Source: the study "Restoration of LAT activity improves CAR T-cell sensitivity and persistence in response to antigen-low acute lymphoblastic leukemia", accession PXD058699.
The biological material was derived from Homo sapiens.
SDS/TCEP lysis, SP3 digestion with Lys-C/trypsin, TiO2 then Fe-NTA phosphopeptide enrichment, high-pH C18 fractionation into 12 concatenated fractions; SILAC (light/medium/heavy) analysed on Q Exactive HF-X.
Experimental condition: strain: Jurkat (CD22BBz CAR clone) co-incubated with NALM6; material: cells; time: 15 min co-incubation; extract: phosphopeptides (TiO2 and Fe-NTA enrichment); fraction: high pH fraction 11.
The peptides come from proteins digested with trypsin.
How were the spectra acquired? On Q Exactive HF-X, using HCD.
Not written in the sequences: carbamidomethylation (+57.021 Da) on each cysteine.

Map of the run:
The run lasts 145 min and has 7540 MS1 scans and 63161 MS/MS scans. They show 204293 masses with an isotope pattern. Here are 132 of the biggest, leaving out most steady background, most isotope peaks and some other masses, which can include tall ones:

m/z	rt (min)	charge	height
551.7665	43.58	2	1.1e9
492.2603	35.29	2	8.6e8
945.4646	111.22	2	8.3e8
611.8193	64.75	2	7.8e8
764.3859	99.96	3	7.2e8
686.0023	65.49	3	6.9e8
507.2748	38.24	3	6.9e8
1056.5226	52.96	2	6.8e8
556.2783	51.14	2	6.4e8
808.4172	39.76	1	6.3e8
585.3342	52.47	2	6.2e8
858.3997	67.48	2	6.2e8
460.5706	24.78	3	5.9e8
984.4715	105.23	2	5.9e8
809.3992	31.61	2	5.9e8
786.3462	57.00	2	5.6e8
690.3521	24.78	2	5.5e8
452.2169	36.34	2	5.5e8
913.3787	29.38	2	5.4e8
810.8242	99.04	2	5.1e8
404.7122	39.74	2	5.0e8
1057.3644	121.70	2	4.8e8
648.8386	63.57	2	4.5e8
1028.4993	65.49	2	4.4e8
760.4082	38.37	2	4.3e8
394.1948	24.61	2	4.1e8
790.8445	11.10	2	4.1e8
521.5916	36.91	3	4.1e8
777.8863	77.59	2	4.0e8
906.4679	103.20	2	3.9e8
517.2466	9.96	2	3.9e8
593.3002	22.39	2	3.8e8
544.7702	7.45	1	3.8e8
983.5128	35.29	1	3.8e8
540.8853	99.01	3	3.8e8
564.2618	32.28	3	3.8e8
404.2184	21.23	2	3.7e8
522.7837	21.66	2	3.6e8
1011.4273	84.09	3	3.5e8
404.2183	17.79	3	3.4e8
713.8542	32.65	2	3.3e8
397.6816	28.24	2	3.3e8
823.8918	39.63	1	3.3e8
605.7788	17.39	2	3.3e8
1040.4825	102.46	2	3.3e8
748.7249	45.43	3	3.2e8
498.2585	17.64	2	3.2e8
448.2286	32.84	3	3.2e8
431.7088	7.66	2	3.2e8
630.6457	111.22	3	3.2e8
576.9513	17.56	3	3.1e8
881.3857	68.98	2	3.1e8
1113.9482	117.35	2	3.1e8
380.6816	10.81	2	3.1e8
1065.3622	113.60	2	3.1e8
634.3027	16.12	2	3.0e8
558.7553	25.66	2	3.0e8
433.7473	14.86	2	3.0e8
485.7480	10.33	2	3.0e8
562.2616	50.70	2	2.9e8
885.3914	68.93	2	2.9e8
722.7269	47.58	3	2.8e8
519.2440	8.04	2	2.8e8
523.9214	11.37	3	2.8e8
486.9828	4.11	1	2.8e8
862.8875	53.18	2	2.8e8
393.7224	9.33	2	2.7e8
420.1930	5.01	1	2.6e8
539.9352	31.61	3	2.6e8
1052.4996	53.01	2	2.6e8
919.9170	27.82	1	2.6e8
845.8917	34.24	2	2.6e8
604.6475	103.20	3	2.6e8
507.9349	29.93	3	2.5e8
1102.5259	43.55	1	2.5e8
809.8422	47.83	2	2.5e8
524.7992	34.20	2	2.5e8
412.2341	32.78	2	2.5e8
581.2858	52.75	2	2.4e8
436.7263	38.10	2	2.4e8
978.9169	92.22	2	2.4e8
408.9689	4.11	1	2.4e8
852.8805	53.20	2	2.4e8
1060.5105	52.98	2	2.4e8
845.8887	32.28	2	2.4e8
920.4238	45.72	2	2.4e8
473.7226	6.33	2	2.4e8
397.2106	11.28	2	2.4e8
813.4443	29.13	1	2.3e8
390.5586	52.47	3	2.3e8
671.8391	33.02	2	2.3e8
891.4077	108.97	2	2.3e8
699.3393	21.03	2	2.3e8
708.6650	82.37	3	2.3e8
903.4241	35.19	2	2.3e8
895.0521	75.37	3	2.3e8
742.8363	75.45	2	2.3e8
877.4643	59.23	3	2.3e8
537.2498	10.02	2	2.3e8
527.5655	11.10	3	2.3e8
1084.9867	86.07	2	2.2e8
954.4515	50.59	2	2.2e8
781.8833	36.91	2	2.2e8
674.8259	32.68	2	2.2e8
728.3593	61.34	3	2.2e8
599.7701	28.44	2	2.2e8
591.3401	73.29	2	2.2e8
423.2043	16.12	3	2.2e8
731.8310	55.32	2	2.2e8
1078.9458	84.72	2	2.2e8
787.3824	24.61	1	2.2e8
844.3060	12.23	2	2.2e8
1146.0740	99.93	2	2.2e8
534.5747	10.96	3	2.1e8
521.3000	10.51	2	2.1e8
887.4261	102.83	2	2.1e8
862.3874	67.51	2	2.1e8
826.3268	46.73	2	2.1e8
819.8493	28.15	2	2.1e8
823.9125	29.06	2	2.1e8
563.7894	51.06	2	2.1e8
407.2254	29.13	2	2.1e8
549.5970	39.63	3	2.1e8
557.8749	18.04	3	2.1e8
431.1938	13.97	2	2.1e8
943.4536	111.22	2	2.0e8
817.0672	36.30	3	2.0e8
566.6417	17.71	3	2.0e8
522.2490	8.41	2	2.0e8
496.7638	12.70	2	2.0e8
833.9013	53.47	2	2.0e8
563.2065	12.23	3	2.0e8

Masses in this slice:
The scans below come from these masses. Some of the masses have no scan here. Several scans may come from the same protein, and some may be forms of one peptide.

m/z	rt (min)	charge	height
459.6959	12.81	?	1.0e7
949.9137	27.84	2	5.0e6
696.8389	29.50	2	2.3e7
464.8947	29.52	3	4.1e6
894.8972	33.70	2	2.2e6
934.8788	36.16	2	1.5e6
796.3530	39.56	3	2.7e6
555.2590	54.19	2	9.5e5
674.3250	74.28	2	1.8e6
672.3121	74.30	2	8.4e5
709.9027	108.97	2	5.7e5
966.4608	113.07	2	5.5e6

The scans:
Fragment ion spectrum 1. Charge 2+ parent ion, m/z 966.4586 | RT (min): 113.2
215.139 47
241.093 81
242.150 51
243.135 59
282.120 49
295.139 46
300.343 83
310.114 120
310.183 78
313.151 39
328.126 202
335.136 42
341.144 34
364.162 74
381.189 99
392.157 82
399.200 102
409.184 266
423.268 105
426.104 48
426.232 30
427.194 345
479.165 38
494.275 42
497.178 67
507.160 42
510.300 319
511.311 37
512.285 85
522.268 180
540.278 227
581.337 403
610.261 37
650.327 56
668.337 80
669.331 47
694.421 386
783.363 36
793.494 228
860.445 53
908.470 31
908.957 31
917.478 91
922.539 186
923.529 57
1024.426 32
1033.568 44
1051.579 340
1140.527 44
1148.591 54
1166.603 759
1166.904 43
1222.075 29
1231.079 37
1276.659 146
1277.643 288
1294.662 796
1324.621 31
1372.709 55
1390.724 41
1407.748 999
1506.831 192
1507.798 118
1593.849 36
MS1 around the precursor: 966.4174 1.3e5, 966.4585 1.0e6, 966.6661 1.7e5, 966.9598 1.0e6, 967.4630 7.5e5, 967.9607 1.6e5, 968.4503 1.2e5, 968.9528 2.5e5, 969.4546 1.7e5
Ions assigned:
- 310.18: y2 +ER[Label:13C(6)]
- 423.27: y3 +L
- 510.30: y4 +S
- 581.34: y5 +A
- 694.42: y6 +L
- 793.49: y7 +V
- 922.54: y8 +E
- 1051.58: y9 +E
- 1166.60: y10 +D
- 1294.66: y11 +Q
- 1407.75: y12 +L
- 1593.85: y14 +SV
- 426.10: b5
- 1033.57: y9-H2O
- 1148.59: y10-H2O
- 1276.66: y11-H2O
- 1277.64: y11-NH3
- 1390.72: y12-NH3
- 860.45: y16-H3PO4^2
- 241.09: b4-H3PO4
- 328.13: b5-H3PO4
- 427.19: b6-H3PO4
- 507.16: b6-H2O
- 540.28: b7-H3PO4
- 668.34: b8-H3PO4
- 783.36: b9-H3PO4
- 1140.53: b12-H3PO4
- 917.48: precursor-H3PO4^2
- 215.14: internal LE-CO
- 242.15: internal LQ
- 243.14: internal LE
Top candidate: GGS[Phospho]GSVLQDEEVLASLER[Label:13C(6)] (90%) or GGSGS[Phospho]VLQDEEVLASLER[Label:13C(6)] (5%)
Source protein: Ubiquitin-associated protein 1 (UBAP1, Q9NZ09)

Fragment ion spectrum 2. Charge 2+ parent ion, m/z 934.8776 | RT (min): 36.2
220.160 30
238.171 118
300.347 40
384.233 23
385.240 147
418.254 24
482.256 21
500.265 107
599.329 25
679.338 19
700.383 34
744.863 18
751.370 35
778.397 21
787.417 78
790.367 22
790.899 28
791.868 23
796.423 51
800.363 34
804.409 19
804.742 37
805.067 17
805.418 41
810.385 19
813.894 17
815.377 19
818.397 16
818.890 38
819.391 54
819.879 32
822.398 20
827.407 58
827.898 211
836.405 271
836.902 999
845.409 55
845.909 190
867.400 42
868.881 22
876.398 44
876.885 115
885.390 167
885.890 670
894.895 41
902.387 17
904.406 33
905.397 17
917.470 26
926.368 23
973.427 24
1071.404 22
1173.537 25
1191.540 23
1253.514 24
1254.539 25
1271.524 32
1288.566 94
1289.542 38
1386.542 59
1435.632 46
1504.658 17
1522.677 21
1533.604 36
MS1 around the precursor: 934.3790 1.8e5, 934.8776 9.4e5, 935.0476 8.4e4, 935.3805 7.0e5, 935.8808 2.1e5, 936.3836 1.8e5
Ions assigned:
- 238.17: y2 +SK[Label:2H(4)]
- 385.24: y3 +F
- 500.27: y4 +D
- 700.38: y6 +TV
- 220.16: y2-H2O
- 482.26: y4-H2O
- 800.36: y15-H3PO4^2
- 904.41: b10-H3PO4
- 1071.40: b11-H3PO4
- 1271.52: b13-H3PO4
- 1386.54: b14-H3PO4
- 1533.60: b15-H3PO4
- 885.89: precursor-H3PO4^2
- 926.37: precursor-NH3^2
Top candidate: GNGS[Phospho]GGSR[Label:13C(6)]ENS[Phospho]TVDFSK[Label:2H(4)] (50%) or GNGS[Phospho]GGS[Phospho]R[Label:13C(6)]ENSTVDFSK[Label:2H(4)] (25%) or GNGSGGS[Phospho]R[Label:13C(6)]ENS[Phospho]TVDFSK[Label:2H(4)] (20%)
Source protein: Isoform 8 of Sodium bicarbonate cotransporter 3 (SLC4A7, Q9Y6M7-8) (or a close relative)

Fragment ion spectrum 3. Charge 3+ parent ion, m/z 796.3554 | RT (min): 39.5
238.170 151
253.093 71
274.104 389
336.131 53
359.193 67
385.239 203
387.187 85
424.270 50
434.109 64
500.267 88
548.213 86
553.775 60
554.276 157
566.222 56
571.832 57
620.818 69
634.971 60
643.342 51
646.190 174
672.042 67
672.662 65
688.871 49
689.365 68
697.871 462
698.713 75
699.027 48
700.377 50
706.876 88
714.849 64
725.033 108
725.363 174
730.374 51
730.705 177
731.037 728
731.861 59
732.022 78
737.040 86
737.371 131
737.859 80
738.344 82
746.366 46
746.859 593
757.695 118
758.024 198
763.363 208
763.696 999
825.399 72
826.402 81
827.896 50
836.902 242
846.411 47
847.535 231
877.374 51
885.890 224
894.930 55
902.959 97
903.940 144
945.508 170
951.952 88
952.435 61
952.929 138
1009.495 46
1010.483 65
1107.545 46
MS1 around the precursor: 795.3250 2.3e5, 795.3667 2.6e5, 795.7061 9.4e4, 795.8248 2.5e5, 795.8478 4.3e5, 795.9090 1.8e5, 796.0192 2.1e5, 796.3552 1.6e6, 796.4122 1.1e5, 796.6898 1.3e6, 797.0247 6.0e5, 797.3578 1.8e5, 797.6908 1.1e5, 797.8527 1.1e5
Ions assigned:
- 238.17: y2 +SK[Label:2H(4)]
- 385.24: y3 +F
- 500.27: y4 +D
- 700.38: y6 +TV
- 274.10: b3 +SGE
- 387.19: b4 +I
- 885.89: y17-H3PO4^2
- 951.95: y18-H3PO4^2
- 730.37: b8-NH3
- 952.93: b19-H3PO4^2
- 359.19: a4
- 763.70: precursor-H3PO4^3
Top candidate: SGEIK[Label:2H(4)]GNGSGGS[Phospho]R[Label:13C(6)]ENS[Phospho]TVDFSK[Label:2H(4)] (30%) or SGEIK[Label:2H(4)]GNGS[Phospho]GGSR[Label:13C(6)]ENS[Phospho]TVDFSK[Label:2H(4)] (30%) or SGEIK[Label:2H(4)]GNGS[Phospho]GGS[Phospho]R[Label:13C(6)]ENSTVDFSK[Label:2H(4)] (15%) or SGEIK[Label:2H(4)]GNGSGGSR[Label:13C(6)]ENS[Phospho]T[Phospho]VDFSK[Label:2H(4)] (5%)
Source protein: Isoform 8 of Sodium bicarbonate cotransporter 3 (SLC4A7, Q9Y6M7-8) (or a close relative)

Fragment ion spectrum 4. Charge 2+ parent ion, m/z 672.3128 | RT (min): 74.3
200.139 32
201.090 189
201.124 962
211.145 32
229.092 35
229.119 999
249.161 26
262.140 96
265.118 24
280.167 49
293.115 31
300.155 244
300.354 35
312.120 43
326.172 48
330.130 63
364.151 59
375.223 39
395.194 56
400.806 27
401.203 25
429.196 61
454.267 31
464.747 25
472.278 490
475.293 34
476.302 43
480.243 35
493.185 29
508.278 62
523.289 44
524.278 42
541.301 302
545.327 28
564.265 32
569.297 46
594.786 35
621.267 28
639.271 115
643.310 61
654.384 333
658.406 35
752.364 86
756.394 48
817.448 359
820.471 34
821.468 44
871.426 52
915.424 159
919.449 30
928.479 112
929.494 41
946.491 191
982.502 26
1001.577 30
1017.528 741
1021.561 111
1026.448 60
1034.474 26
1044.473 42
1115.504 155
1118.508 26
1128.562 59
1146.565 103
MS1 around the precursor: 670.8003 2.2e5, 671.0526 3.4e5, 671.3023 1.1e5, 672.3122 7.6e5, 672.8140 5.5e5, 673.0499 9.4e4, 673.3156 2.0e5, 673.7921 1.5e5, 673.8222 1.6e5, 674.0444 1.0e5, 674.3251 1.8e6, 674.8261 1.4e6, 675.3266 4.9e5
Ions assigned:
- 262.14: y2 +DK
- 375.22: y3 +L
- 472.28: y4 +P
- 639.27: y5 +S[Phospho]
- 752.36: y6 +L
- 915.42: y7 +Y
- 1044.47: y8 +E
- 1115.50: y9 +A
- 229.12: b2 +VE
- 300.16: b3 +A
- 429.20: b4 +E
- 454.27: y4-H2O
- 541.30: y5-H3PO4
- 621.27: y5-H2O
- 654.38: y6-H3PO4
- 817.45: y7-H3PO4
- 946.49: y8-H3PO4
- 1026.45: y8-H2O
- 1017.53: y9-H3PO4
- 1146.57: y10-H3PO4
- 871.43: b8-H3PO4
- 201.12: a2
- 401.20: a4
- 211.15: internal PL
- 265.12: internal EY-CO
- 293.12: internal EY
- 312.12: internal EAE-H2O
- 326.17: internal PLD
- 330.13: internal EAE
- 364.15: internal AEY
Top candidate: VEAEYLS[Phospho]PLDK (99%)
Source protein: Zinc finger protein 217 (ZNF217, O75362)

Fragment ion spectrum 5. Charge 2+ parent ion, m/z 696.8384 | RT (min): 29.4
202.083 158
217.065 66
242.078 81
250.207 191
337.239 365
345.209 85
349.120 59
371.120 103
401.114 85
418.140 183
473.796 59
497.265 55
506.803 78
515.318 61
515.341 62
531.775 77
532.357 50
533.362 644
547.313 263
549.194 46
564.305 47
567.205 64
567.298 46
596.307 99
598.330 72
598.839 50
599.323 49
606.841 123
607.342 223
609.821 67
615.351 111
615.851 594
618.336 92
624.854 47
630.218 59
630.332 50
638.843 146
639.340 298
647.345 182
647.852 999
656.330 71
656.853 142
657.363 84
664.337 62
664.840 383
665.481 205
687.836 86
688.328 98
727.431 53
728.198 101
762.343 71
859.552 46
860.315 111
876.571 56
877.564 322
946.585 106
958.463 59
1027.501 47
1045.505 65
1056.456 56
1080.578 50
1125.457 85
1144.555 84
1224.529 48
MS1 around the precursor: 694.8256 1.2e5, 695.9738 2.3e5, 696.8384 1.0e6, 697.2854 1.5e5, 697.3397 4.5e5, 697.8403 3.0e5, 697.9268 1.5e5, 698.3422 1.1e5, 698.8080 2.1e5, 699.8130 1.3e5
Ions assigned:
- 250.21: y2 +VK[Label:2H(4)]
- 337.24: y3 +S
- 533.36: y5 +PV
- 665.48: y6 +K[Label:2H(4)]
- 877.56: y8 +PD
- 596.31: y10^2 +M[Oxidation]S[Phospho]
- 202.08: b2 +SN
- 349.12: b3 +M[Oxidation]
- 728.20: b6 +S[Phospho]PD
- 860.32: b7 +K[Label:2H(4)]
- 859.55: y8-H2O
- 946.59: y9-H3PO4
- 473.80: y9-H3PO4^2
- 547.31: y10-H3PO4^2
- 564.31: y10-CH4SO^2
- 418.14: b4-H3PO4
- 630.22: b6-H3PO4
- 762.34: b7-H3PO4
- 958.46: b9-H3PO4
- 1045.51: b10-H3PO4
- 1125.46: b10-H2O
- 1144.56: b11-H3PO4
- 1224.53: b11-H2O
- 647.85: precursor-H3PO4^2
- 664.84: precursor-CH4SO^2
- 687.84: precursor-H2O^2
- 688.33: precursor-NH3^2
- 345.21: internal PDK[Label:2H(4)]
Top candidate: SNM[Oxidation]S[Phospho]PDK[Label:2H(4)]PVSVK[Label:2H(4)] (99%)
Source protein: Isoform 8 of Sodium bicarbonate cotransporter 3 (SLC4A7, Q9Y6M7-8) (or a close relative)

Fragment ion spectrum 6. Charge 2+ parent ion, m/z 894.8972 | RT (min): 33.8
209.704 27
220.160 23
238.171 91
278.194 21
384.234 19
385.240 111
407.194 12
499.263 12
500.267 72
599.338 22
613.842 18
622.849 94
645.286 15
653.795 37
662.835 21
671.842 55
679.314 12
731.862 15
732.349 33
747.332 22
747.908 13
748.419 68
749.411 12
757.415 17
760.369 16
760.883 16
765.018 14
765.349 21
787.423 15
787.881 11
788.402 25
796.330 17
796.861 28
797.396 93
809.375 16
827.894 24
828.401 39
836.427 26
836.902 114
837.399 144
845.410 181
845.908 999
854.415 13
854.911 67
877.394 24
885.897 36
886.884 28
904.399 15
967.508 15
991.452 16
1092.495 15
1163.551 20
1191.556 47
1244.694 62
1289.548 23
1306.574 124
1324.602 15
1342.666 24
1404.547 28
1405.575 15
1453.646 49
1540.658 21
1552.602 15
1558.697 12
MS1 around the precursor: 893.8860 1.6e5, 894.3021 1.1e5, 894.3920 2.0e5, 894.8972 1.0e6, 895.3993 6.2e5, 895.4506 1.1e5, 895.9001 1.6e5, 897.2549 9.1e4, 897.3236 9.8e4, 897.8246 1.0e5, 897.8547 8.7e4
Ions assigned:
- 238.17: y2 +SK[Label:2H(4)]
- 385.24: y3 +F
- 500.27: y4 +D
- 599.34: y5 +V
- 787.42: y7 +ST
- 809.38: y15^2
- 1404.55: b14
- 220.16: y2-H2O
- 731.86: y14-H3PO4^2
- 760.37: y15-H3PO4^2
- 904.40: b10-H3PO4
- 1092.50: b12-H3PO4
- 1191.56: b13-H3PO4
- 1306.57: b14-H3PO4
- 653.80: b14-H3PO4^2
- 1453.65: b15-H3PO4
- 1540.66: b16-H3PO4
- 845.91: precursor-H3PO4^2
- 885.90: precursor-H2O^2
Top candidate: GNGSGGS[Phospho]R[Label:13C(6)]ENSTVDFSK[Label:2H(4)] (45%) or GNGS[Phospho]GGSR[Label:13C(6)]ENSTVDFSK[Label:2H(4)] (45%) or GNGSGGSR[Label:13C(6)]ENS[Phospho]TVDFSK[Label:2H(4)] (5%)
Source protein: Isoform 8 of Sodium bicarbonate cotransporter 3 (SLC4A7, Q9Y6M7-8) (or a close relative)

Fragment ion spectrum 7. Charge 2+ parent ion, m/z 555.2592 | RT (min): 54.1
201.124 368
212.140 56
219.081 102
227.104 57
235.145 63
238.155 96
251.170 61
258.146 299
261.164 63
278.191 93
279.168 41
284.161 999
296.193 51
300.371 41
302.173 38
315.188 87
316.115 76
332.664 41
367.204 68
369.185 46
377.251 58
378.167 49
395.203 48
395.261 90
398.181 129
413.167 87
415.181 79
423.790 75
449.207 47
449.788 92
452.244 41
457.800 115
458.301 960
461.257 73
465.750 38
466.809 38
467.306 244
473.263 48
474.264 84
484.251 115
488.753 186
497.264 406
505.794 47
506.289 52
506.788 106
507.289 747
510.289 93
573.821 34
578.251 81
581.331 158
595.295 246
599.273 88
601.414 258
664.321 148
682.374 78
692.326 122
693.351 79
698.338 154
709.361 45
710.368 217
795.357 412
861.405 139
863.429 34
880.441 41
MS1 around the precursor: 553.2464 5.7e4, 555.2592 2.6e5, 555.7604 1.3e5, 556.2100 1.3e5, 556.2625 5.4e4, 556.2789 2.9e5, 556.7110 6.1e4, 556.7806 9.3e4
Ions assigned:
- 296.19: b2 +K[Label:2H(4)]Y
- 395.26: b3 +V
- 510.29: b4 +D
- 581.33: b5 +A
- 710.37: b6 +E
- 201.12: y2-H3PO4
- 302.17: y3-H3PO4
- 279.17: b2-NH3
- 377.25: b3-H2O
- 693.35: b6-NH3
- 880.44: b8-H3PO4
- 682.37: a6
Top candidate: K[Label:2H(4)]YVDAETS[Phospho]L (65%) or K[Label:2H(4)]YVDAET[Phospho]SL (20%)
Source protein: Isoform 8 of Sodium bicarbonate cotransporter 3 (SLC4A7, Q9Y6M7-8) (or a close relative)

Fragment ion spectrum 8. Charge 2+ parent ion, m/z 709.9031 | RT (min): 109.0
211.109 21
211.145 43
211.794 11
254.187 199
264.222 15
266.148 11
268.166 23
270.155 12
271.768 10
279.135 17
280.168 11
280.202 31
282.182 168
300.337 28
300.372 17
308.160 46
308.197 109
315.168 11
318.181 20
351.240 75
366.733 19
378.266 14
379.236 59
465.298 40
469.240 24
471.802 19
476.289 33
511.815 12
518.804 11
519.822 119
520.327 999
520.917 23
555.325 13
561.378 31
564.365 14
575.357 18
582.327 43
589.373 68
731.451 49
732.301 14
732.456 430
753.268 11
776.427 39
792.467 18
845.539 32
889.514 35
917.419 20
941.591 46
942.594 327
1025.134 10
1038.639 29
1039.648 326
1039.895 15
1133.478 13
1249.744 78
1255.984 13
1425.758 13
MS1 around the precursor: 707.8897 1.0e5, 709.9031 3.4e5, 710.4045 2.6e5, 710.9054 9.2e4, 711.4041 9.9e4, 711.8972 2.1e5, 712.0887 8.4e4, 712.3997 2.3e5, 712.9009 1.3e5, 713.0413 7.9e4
Ions assigned:
- 264.22: y2 +IK[Label:2H(4)]
- 378.27: y3 +N
- 465.30: y4 +S
- 564.37: y5 +V
- 732.46: y7 +PA
- 366.73: y7^2
- 845.54: y8 +I
- 942.59: y9 +P
- 471.80: y9^2
- 1039.65: y10 +P
- 520.33: y10^2
- 511.82: y10-NH3^2
- 282.18: b3-H3PO4
- 379.24: b4-H3PO4
- 476.29: b5-H3PO4
- 589.37: b6-H3PO4
- 211.15: internal LP
- 268.17: internal PAV
- 308.20: internal LPP
- 315.17: internal SNI
- 469.24: internal PAVSN
- 575.36: internal PPIPAV
- 582.33: internal PAVSNI
Top candidate: VS[Phospho]LPPIPAVSNIK[Label:2H(4)] (99%)
Source protein: Ubiquitin-associated protein 1 (UBAP1, Q9NZ09)

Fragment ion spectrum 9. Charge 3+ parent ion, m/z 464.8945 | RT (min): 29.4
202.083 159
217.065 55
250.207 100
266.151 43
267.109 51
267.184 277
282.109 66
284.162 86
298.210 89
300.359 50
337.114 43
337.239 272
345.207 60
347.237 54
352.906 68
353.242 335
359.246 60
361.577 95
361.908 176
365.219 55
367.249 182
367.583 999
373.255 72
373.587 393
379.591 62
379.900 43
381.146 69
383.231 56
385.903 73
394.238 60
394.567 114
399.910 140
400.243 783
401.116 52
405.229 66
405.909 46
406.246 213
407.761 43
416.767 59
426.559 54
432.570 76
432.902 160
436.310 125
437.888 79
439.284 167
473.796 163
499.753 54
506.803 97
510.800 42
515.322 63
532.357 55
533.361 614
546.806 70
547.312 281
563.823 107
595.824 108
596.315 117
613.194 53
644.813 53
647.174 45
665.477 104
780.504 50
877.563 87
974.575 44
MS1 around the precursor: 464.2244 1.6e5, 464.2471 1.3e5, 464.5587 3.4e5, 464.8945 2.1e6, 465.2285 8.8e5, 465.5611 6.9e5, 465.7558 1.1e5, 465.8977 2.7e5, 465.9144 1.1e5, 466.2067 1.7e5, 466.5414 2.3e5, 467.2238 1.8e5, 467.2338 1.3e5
Same neutral mass as scan 5, in a different charge state and at about the same time. Shared peaks include that scan's b2, y2, y3, y5, y6 and y8.
Ions assigned:
- 250.21: y2 +VK[Label:2H(4)]
- 337.24: y3 +S
- 436.31: y4 +V
- 533.36: y5 +P
- 267.18: y5^2
- 665.48: y6 +K[Label:2H(4)]
- 780.50: y7 +D
- 877.56: y8 +P
- 439.28: y8^2
- 202.08: b2 +SN
- 473.80: y9-H3PO4^2
- 547.31: y10-H3PO4^2
- 644.81: y11-NH3^2
- 266.15: internal PVS-H2O
- 284.16: internal PVS
- 345.21: internal PDK[Label:2H(4)]
- 383.23: internal PVSV
Top candidate: SNM[Oxidation]S[Phospho]PDK[Label:2H(4)]PVSVK[Label:2H(4)] (99%)
Source protein: Isoform 8 of Sodium bicarbonate cotransporter 3 (SLC4A7, Q9Y6M7-8) (or a close relative)

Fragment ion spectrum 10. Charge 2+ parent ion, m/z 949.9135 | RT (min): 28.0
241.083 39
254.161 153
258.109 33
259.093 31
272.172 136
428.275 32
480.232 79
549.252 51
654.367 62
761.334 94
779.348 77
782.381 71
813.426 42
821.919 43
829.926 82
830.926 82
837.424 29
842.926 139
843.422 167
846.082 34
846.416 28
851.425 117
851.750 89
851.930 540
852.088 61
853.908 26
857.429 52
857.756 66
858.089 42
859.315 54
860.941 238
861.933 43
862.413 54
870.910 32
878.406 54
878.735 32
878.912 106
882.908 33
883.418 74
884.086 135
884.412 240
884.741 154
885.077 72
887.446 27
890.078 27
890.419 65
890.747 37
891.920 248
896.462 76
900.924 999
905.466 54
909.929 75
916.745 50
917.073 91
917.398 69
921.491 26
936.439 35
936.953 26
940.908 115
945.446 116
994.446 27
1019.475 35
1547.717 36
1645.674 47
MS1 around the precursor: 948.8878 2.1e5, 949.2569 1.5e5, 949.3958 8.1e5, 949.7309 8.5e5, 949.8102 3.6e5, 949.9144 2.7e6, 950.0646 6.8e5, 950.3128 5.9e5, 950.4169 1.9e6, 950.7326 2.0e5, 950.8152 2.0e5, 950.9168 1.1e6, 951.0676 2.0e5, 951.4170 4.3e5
Ions assigned:
- 272.17: y2 +PR
- 428.28: y3 +R
- 654.37: y5 +PE
- 1019.48: y8 +PTS[Phospho]
- 1645.67: y14
- 254.16: b2 +RP
- 921.49: y8-H3PO4
- 782.38: b8-H3PO4
- 900.92: precursor-H3PO4^2
- 940.91: precursor-H2O^2
Top candidate: RPAEATSS[Phospho]PTS[Phospho]PERPR (60%) or RPAEATS[Phospho]SPTS[Phospho]PERPR (15%) or RPAEATSS[Phospho]PT[Phospho]SPERPR (5%) or RPAEAT[Phospho]SSPTS[Phospho]PERPR (5%)
Source protein: Multiple myeloma tumor-associated protein 2 (MMTAG2, Q9BU76)

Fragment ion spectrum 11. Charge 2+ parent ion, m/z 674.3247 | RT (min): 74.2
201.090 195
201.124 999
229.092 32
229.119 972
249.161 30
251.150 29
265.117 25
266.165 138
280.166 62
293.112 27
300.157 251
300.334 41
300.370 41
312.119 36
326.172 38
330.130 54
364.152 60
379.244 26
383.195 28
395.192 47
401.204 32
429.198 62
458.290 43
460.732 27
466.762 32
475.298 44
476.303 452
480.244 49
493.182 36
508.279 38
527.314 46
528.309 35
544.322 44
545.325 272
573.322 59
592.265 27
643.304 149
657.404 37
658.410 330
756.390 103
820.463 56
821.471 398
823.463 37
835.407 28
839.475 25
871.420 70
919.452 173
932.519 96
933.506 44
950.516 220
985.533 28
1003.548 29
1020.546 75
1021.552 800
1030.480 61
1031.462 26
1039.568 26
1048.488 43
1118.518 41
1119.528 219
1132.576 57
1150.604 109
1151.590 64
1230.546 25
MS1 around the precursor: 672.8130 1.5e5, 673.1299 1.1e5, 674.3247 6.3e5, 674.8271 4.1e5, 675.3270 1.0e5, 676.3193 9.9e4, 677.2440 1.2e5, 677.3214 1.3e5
Against scan 4, the neutral mass is about 4.02 Da heavier. Recurring here: that scan's b2, b3 and b4. Moved by the same mass: scan 4's y2 to 266.17, y3 to 379.24, y4 to 476.30, y5 to 643.30, y6 to 756.39.
Ions assigned:
- 266.17: y2 +DK[Label:2H(4)]
- 379.24: y3 +L
- 476.30: y4 +P
- 643.30: y5 +S[Phospho]
- 756.39: y6 +L
- 919.45: y7 +Y
- 1048.49: y8 +E
- 1119.53: y9 +A
- 229.12: b2 +VE
- 300.16: b3 +A
- 429.20: b4 +E
- 592.27: b5 +Y
- 458.29: y4-H2O
- 545.33: y5-H3PO4
- 658.41: y6-H3PO4
- 821.47: y7-H3PO4
- 950.52: y8-H3PO4
- 1030.48: y8-H2O
- 1031.46: y8-NH3
- 1021.55: y9-H3PO4
- 1150.60: y10-H3PO4
- 1230.55: y10-H2O
- 871.42: b8-H3PO4
- 201.12: a2
- 401.20: a4
- 265.12: internal EY-CO
- 293.11: internal EY
- 312.12: internal EAE-H2O
- 326.17: internal PLD
- 330.13: internal EAE
- 364.15: internal AEY
Top candidate: VEAEYLS[Phospho]PLDK[Label:2H(4)] (99%)
Source protein: Zinc finger protein 217 (ZNF217, O75362)

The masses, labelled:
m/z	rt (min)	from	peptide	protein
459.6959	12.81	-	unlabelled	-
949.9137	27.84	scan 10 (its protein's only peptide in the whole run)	RPAEATSS[Phospho]PTS[Phospho]PERPR (site uncertain)	MMTAG2 (rests on one peptide)
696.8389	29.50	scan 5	SNM[Oxidation]S[Phospho]PDK[Label:2H(4)]PVSVK[Label:2H(4)]	SLC4A7 (or a close relative)
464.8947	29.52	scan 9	SNM[Oxidation]S[Phospho]PDK[Label:2H(4)]PVSVK[Label:2H(4)]	SLC4A7 (or a close relative)
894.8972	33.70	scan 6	GNGSGGS[Phospho]R[Label:13C(6)]ENSTVDFSK[Label:2H(4)] (site uncertain)	SLC4A7 (or a close relative)
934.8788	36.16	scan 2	GNGS[Phospho]GGSR[Label:13C(6)]ENS[Phospho]TVDFSK[Label:2H(4)] (site uncertain)	SLC4A7 (or a close relative)
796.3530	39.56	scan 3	SGEIK[Label:2H(4)]GNGSGGS[Phospho]R[Label:13C(6)]ENS[Phospho]TVDFSK[Label:2H(4)] (site uncertain)	SLC4A7 (or a close relative)
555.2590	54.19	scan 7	K[Label:2H(4)]YVDAETS[Phospho]L (site uncertain)	SLC4A7 (or a close relative)
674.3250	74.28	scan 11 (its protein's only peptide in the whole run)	VEAEYLS[Phospho]PLDK[Label:2H(4)]	ZNF217 (rests on one peptide)
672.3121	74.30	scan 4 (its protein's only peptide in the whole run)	VEAEYLS[Phospho]PLDK	ZNF217 (rests on one peptide)
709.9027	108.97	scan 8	VS[Phospho]LPPIPAVSNIK[Label:2H(4)]	UBAP1
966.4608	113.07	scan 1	GGS[Phospho]GSVLQDEEVLASLER[Label:13C(6)] (site uncertain)	UBAP1

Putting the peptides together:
- Scans 1 and 8: 2 peptides of Ubiquitin-associated protein 1 (UBAP1, Q9NZ09). These scans cover residues 203-220 and 252-264 of its 502 residues.
- Scans 2, 3, 5, 6, 7 and 9: 4 peptides of Isoform 8 of Sodium bicarbonate cotransporter 3 (SLC4A7, Q9Y6M7-8). These scans cover residues 388-409, 1217-1228 and 1238-1246 of its 1246 residues. Each could also come from a close relative.